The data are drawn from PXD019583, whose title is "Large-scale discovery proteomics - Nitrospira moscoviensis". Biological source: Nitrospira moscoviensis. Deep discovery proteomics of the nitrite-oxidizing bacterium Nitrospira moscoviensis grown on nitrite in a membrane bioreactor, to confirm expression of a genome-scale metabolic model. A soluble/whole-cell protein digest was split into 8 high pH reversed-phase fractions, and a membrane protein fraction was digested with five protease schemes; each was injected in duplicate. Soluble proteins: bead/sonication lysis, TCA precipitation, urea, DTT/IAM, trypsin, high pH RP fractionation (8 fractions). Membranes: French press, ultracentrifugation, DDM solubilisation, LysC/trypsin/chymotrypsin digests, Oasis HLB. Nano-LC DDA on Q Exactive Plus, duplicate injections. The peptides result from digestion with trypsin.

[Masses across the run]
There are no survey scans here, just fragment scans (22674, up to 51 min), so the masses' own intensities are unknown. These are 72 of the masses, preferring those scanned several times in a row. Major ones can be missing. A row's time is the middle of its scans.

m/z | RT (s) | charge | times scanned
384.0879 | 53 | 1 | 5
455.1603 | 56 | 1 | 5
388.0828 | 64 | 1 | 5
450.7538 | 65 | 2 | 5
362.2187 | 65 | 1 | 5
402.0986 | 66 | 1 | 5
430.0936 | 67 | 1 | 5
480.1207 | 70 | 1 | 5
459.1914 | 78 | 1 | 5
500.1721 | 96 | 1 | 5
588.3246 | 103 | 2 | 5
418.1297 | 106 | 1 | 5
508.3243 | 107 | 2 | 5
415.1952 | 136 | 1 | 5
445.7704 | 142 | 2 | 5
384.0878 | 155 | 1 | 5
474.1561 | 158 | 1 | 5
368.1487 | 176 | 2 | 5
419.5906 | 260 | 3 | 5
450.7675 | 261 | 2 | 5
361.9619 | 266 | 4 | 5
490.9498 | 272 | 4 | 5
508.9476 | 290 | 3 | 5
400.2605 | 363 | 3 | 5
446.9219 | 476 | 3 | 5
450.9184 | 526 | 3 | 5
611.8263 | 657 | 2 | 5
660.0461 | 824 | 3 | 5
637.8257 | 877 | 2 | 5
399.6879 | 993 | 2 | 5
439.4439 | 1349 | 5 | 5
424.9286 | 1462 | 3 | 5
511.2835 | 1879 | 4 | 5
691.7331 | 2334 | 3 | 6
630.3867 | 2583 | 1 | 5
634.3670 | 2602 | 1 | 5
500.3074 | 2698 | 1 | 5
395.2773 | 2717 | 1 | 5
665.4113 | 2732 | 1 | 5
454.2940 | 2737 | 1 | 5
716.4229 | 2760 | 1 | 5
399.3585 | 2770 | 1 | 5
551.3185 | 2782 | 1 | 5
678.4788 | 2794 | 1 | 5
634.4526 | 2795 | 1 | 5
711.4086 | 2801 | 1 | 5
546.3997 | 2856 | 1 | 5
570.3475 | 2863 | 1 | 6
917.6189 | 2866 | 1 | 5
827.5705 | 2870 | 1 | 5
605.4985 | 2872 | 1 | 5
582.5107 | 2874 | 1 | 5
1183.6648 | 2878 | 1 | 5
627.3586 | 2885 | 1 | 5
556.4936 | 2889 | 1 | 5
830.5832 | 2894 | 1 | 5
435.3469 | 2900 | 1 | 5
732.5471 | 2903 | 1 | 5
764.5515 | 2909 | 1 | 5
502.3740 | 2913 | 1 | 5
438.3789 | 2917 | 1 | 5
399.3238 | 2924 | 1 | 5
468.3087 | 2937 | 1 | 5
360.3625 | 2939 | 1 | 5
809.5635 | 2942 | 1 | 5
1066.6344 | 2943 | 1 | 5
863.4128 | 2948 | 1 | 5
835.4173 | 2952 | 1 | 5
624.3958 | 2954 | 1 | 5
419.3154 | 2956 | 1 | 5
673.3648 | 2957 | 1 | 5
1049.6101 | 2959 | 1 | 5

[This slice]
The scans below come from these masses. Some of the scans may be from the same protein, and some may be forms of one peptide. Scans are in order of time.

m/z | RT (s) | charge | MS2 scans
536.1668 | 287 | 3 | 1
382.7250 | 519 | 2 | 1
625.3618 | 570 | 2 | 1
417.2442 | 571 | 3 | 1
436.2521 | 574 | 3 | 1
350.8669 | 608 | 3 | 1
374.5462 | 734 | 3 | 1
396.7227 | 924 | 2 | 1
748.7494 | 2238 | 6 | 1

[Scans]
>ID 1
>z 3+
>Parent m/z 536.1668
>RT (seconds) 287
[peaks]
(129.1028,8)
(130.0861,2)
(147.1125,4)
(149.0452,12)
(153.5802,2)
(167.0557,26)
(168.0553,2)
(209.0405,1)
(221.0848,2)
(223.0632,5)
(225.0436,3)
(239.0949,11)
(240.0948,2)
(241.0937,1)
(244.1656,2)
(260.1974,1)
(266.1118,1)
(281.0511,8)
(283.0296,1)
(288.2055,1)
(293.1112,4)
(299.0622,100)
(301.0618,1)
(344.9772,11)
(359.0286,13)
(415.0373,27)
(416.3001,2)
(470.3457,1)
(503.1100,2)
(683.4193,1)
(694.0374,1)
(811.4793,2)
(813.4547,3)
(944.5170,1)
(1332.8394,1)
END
Interpreted peaks: none made
Sequence: no confident match

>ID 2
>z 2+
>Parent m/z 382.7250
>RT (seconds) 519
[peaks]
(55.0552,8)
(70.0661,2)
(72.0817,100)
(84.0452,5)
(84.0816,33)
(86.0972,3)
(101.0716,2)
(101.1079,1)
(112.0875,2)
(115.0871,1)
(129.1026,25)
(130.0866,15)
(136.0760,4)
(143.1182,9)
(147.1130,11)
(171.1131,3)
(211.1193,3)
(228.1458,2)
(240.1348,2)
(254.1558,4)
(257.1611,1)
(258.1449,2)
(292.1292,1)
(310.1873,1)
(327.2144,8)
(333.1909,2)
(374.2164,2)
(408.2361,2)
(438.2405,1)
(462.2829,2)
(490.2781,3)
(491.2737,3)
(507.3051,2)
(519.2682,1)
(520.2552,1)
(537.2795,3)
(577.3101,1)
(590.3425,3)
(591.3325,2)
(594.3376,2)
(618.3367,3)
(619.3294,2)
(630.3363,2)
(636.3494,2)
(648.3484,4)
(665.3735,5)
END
Interpreted peaks: 84.0816: K-NH3 immonium; 86.0972: L/I immonium; 101.1079: K immonium; 112.0875: R-NH3 immonium; 129.1026: y1-H2O; 130.0866: y1-NH3; 143.1182: a2; 147.1130: y1; 171.1131: b2; 310.1873: b3-NH3; 327.2144: b3; 577.3101: y5-NH3; 590.3425: a6; 594.3376: y5; 618.3367: b6
Sequence: LGRFSGK
Match confidence: favoured

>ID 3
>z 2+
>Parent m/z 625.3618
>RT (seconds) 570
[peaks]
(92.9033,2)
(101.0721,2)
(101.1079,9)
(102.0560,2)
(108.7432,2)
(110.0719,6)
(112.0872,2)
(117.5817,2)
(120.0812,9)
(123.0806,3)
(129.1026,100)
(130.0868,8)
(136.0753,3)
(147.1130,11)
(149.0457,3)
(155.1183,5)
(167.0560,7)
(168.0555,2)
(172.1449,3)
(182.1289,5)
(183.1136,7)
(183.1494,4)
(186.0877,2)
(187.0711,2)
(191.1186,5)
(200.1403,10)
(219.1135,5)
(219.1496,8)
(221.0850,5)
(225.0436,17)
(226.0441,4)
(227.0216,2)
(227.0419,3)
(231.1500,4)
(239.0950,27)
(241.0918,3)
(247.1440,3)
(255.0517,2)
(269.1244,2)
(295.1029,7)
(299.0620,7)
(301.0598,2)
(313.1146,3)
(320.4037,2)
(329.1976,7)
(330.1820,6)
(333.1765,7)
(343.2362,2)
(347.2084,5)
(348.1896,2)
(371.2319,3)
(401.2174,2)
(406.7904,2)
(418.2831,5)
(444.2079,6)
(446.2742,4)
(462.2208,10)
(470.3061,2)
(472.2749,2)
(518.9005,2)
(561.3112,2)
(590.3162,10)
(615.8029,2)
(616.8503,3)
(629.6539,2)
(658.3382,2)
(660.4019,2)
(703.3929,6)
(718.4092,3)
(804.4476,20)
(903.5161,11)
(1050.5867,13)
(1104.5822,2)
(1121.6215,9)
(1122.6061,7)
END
Interpreted peaks: 101.1079: a1; 102.0560: E immonium; 120.0812: F immonium; 129.1026: y1-H2O; 130.0868: y1-NH3; 147.1130: y1; 172.1449: a2; 182.1289: b2-H2O; 183.1136: b2-NH3; 200.1403: b2; 329.1976: b3-H2O; 330.1820: b3-NH3; 333.1765: y3; 343.2362: TLK internal; 347.2084: b3; 348.1896: FVT internal; 371.2319: LKE internal; 418.2831: a4; 444.2079: y4-H2O; 446.2742: b4; 462.2208: y4; 472.2749: TLKE internal; 561.3112: y10^2; 590.3162: y5; 616.8503: precursor-NH3^2; 660.4019: b6; 703.3929: y6; 804.4476: y7; 903.5161: y8; 1050.5867: y9; 1121.6215: y10
Sequence: KAFVTLKEGEK
Match confidence: secure

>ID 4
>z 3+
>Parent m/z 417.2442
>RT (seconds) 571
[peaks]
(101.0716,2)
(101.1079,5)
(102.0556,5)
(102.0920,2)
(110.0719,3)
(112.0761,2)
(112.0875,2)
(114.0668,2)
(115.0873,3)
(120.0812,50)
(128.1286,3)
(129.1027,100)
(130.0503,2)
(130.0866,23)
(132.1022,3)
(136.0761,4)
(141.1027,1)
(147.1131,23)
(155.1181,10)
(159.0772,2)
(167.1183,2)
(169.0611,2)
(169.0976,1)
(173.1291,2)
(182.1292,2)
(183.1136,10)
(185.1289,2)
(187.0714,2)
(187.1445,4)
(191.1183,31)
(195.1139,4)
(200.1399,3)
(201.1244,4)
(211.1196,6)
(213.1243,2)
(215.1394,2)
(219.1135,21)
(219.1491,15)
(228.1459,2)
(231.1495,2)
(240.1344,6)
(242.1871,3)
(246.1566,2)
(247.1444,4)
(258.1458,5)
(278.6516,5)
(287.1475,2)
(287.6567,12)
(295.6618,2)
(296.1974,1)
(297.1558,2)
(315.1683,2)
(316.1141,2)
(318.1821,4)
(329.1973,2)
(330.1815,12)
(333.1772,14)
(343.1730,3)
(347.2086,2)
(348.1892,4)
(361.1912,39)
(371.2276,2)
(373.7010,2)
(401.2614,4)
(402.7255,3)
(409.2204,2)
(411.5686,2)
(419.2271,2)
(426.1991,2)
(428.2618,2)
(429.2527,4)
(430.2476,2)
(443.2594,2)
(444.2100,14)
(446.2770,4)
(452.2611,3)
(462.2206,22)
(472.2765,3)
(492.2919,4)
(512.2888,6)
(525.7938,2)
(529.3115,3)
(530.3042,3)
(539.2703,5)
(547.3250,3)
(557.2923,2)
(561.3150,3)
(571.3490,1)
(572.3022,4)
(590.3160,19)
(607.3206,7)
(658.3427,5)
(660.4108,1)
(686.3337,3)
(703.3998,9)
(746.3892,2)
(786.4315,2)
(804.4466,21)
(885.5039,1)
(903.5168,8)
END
Same neutral mass as scan 3, in a different charge state and at about the same time. Shared peaks include that scan's y1, y3, y4, y5, y6, y7, y8 and y10^2.
Interpreted peaks: 101.1079: a1; 102.0556: E immonium; 120.0812: F immonium; 129.1027: y1-H2O; 130.0866: y1-NH3; 147.1131: y1; 159.0772: EG-CO internal; 169.0611: EG-H2O internal; 173.1291: VT-CO internal; 182.1292: b2-H2O; 183.1136: b2-NH3; 187.0714: EG internal; 187.1445: TL-CO internal; 191.1183: AF-CO internal; 200.1399: b2; 201.1244: VT internal; 215.1394: TL internal; 219.1135: AF internal; 219.1491: FV-CO internal; 242.1871: LK internal; 247.1444: FV internal; 258.1458: y2-H2O; 287.1475: y5-NH3^2; 295.6618: y5^2; 315.1683: y3-H2O; 316.1141: EGE internal; 318.1821: AFV internal; 329.1973: b3-H2O; 330.1815: b3-NH3; 333.1772: y3; 347.2086: b3; 371.2276: LKE internal; 402.7255: y7^2; 411.5686: precursor-NH3^3; 419.2271: AFVT internal; 428.2618: b4-H2O; 429.2527: b4-NH3; 443.2594: y8-H2O^2; 444.2100: y4-H2O; 446.2770: b4; 452.2611: y8^2; 462.2206: y4; 472.2765: TLKE internal; 525.7938: y9^2; 529.3115: b5-H2O; 530.3042: b5-NH3; 547.3250: b5; 561.3150: y10^2; 572.3022: y5-H2O; 590.3160: y5; 660.4108: b6; 703.3998: y6; 786.4315: y7-H2O; 804.4466: y7; 885.5039: y8-H2O; 903.5168: y8
Sequence: KAFVTLKEGEK
Match confidence: secure

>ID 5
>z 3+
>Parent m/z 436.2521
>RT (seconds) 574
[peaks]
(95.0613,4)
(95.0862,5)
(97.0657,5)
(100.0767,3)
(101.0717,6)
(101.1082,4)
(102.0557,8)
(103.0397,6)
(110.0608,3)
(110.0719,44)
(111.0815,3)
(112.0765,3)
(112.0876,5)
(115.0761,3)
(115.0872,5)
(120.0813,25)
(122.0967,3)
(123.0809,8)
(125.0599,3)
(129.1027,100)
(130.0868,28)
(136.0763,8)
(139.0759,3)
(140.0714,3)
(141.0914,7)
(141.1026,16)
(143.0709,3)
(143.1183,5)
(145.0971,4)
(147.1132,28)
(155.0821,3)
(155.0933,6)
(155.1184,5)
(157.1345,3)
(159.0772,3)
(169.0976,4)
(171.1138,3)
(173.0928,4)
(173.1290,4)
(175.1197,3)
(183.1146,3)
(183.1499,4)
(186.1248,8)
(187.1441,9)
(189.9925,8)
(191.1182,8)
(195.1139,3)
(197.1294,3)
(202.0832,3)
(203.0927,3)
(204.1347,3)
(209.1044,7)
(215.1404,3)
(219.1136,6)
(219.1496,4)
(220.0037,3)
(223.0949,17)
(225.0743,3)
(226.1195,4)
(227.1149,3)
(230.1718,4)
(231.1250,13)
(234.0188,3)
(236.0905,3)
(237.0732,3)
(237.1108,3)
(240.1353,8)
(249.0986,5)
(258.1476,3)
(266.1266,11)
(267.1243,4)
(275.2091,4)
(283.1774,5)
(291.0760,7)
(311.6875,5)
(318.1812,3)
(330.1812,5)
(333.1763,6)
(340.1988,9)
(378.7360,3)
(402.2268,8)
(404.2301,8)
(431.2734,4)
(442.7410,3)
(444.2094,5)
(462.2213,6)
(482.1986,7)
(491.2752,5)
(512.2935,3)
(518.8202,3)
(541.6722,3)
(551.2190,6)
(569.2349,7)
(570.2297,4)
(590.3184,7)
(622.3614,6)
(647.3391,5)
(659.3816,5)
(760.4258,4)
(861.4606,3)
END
Interpreted peaks: 101.1082: a1; 102.0557: E immonium; 120.0813: F immonium; 129.1027: y1-H2O; 130.0868: y1-NH3; 147.1132: y1; 183.1146: b2-NH3; 258.1476: y2-H2O; 330.1812: b3-NH3; 333.1763: y3; 444.2094: y4-H2O; 462.2213: y4; 647.3391: y5; 760.4258: y6; 861.4606: y7
Sequence: KAFVTLK(cam)EGEK
Match confidence: outside chance
Competing matches: K(cam)AFVTLKEGEK (outside chance); (cam)-KAFVTLKEGEK (outside chance)

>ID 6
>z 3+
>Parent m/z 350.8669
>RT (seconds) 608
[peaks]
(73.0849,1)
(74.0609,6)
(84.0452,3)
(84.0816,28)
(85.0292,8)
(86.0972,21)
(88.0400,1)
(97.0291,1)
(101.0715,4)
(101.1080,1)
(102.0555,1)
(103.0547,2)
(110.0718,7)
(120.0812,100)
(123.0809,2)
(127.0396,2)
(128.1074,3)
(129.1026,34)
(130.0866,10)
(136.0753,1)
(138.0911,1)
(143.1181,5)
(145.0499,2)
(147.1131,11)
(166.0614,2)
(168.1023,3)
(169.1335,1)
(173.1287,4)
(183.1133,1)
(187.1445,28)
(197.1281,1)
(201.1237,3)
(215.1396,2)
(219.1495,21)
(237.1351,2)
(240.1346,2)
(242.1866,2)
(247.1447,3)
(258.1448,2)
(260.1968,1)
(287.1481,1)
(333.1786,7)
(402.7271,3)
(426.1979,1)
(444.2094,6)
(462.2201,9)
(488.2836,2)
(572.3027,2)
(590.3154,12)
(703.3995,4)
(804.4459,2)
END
Compared with scan 3, the neutral mass is about 199.13 Da lighter. Shared peaks include scan 3's y1, y3, y4, y5, y6 and y7. Moved by the same mass: scan 3's b4 to 247.1447 (b2 here).
Interpreted peaks: 74.0609: y1^2; 84.0452: E-H2O immonium; 84.0816: K-NH3 immonium; 86.0972: L/I immonium; 101.1080: K immonium; 102.0555: E immonium; 120.0812: F immonium; 129.1026: y1-H2O; 130.0866: y1-NH3; 147.1131: y1; 173.1287: VT-CO internal; 183.1133: VT-H2O internal; 187.1445: TL-CO internal; 197.1281: TL-H2O internal; 201.1237: VT internal; 215.1396: TL internal; 219.1495: a2; 242.1866: LK internal; 247.1447: b2; 258.1448: y2-H2O; 287.1481: y5-NH3^2; 333.1786: y3; 402.7271: y7^2; 444.2094: y4-H2O; 462.2201: y4; 572.3027: y5-H2O; 590.3154: y5; 703.3995: y6; 804.4459: y7
Sequence: FVTLKEGEK
Match confidence: secure

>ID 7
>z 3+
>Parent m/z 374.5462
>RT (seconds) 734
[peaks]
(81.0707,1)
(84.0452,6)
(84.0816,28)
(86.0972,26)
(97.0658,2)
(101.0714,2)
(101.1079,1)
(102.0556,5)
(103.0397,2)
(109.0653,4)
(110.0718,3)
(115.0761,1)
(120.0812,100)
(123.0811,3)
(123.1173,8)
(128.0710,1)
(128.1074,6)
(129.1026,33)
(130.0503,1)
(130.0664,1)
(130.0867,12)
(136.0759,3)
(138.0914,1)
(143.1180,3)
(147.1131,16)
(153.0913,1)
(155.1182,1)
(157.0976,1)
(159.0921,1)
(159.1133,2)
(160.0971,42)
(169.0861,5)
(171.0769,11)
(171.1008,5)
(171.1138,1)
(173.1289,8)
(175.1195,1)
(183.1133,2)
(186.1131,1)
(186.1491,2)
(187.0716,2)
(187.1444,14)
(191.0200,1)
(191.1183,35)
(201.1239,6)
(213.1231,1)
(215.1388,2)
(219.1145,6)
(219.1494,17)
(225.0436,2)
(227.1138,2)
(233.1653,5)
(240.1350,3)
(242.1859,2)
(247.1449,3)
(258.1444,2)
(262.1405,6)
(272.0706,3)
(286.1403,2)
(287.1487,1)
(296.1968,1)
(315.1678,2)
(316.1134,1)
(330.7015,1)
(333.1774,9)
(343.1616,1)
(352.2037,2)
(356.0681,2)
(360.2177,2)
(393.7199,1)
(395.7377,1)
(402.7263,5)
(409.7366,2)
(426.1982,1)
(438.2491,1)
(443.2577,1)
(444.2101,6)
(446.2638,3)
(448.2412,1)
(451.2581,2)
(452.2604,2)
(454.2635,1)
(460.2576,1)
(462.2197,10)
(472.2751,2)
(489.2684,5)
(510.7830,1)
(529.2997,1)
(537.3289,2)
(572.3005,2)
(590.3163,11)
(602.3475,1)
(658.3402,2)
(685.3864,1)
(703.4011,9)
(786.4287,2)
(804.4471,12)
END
Relative to scan 6, this peptide measures about 71.04 Da heavier. The peaks in common include that scan's y1, y3, y4, y5, y6, y7 and y7^2.
Interpreted peaks: 84.0452: E-H2O immonium; 84.0816: K-NH3 immonium; 86.0972: L/I immonium; 101.1079: K immonium; 102.0556: E immonium; 120.0812: F immonium; 129.1026: y1-H2O; 130.0664: y2-NH3^2; 130.0867: y1-NH3; 147.1131: y1; 173.1289: VT-CO internal; 183.1133: VT-H2O internal; 187.0716: EG internal; 187.1444: TL-CO internal; 191.1183: a2; 201.1239: VT internal; 215.1388: TL internal; 219.1145: b2; 219.1494: FV-CO internal; 242.1859: LK internal; 247.1449: FV internal; 258.1444: y2-H2O; 287.1487: y5-NH3^2; 315.1678: y3-H2O; 316.1134: EGE internal; 333.1774: y3; 352.2037: y6^2; 393.7199: y7-H2O^2; 402.7263: y7^2; 443.2577: y8-H2O^2; 444.2101: y4-H2O; 452.2604: y8^2; 462.2197: y4; 472.2751: TLKE internal; 572.3005: y5-H2O; 590.3163: y5; 685.3864: y6-H2O; 703.4011: y6; 786.4287: y7-H2O; 804.4471: y7
Sequence: AFVTLKEGEK
Match confidence: secure

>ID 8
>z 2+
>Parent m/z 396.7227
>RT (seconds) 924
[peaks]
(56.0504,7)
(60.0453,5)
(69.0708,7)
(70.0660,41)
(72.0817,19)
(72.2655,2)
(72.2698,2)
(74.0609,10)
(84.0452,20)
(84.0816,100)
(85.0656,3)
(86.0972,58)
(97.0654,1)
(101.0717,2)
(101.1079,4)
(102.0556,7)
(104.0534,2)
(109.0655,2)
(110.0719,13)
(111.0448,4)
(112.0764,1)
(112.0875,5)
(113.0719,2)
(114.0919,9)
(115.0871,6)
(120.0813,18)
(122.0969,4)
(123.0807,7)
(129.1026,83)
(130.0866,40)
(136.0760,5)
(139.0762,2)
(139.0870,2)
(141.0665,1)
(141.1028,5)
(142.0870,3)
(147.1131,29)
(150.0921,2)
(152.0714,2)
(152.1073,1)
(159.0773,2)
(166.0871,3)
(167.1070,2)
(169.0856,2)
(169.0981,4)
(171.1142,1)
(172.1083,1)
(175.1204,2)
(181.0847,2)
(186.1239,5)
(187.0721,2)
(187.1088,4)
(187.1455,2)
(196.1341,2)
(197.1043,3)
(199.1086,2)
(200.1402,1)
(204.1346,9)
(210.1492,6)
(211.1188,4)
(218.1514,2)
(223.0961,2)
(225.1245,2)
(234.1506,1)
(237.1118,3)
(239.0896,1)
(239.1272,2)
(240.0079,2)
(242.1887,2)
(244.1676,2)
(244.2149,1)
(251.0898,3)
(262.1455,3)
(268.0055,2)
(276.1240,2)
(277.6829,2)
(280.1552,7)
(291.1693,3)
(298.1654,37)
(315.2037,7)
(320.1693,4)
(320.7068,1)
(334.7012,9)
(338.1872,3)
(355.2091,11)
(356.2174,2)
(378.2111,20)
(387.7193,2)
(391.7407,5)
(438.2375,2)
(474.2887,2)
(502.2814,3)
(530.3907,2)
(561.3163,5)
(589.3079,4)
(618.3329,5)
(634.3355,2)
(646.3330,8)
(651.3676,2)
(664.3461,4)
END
Interpreted peaks: 60.0453: S immonium; 84.0816: K-NH3 immonium; 86.0972: L/I immonium; 101.1079: K immonium; 112.0875: R-NH3 immonium; 114.0919: a1; 120.0813: F immonium; 129.1026: y1-H2O; 130.0866: y1-NH3; 142.0870: b1; 147.1131: y1; 171.1142: a2; 186.1239: y2-H2O; 187.1088: y2-NH3; 199.1086: b2; 204.1346: y2; 291.1693: y3; 338.1872: b3-NH3; 355.2091: b3; 387.7193: precursor-H2O^2; 438.2375: y4; 502.2814: b4; 561.3163: a5; 589.3079: b5; 634.3355: y6-NH3; 646.3330: b6; 651.3676: y6
Sequence: (fo)-LGRFSGK
Match confidence: probable

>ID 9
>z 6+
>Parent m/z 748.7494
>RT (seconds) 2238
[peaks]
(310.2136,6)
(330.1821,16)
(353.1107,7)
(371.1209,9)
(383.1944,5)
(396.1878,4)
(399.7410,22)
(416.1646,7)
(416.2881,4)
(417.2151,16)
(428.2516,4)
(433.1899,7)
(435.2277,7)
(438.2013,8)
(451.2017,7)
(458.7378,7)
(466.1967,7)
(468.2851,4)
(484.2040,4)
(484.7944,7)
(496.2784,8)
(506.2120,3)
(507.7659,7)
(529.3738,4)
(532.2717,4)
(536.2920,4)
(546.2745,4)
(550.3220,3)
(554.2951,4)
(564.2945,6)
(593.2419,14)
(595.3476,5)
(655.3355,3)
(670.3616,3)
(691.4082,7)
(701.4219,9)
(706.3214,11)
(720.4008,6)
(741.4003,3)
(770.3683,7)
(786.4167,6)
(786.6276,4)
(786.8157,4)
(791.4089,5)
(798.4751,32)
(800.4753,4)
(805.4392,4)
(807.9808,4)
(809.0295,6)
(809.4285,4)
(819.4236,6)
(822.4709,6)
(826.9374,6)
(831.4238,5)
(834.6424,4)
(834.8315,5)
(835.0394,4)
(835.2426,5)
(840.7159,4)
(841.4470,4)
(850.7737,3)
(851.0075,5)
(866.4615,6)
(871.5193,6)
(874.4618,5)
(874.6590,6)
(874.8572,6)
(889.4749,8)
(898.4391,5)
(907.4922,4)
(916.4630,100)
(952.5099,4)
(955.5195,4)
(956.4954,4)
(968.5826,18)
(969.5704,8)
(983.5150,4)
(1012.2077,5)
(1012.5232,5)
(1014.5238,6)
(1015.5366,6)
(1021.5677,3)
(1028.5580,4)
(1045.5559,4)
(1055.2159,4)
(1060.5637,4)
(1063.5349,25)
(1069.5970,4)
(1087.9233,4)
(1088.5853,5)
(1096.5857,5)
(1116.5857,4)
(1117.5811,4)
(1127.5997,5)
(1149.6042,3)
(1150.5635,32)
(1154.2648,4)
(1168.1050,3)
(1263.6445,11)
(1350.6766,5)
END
Interpreted peaks: none made
Sequence: unassigned

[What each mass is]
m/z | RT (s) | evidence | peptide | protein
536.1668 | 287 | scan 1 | no label | -
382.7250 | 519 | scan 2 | LGRFSGK (uncertain) | rplW, if the peptide is right
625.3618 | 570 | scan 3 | KAFVTLKEGEK | rplW
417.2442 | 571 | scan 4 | KAFVTLKEGEK | rplW
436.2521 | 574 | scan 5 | KAFVTLK(cam)EGEK (only a guess) | rplW, if the peptide is right
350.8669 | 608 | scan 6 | FVTLKEGEK | rplW
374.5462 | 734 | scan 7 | AFVTLKEGEK | rplW
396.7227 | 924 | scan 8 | (fo)-LGRFSGK | rplW
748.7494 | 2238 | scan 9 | no label | -

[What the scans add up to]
- Scans 3, 4, 6, 7 and 8: 4 peptides of Large ribosomal subunit protein uL23 (rplW, A0A0K2G9I7). These scans cover residues 68-74 and 80-90 of its 97 residues. Scans 2 and 5 may belong here too.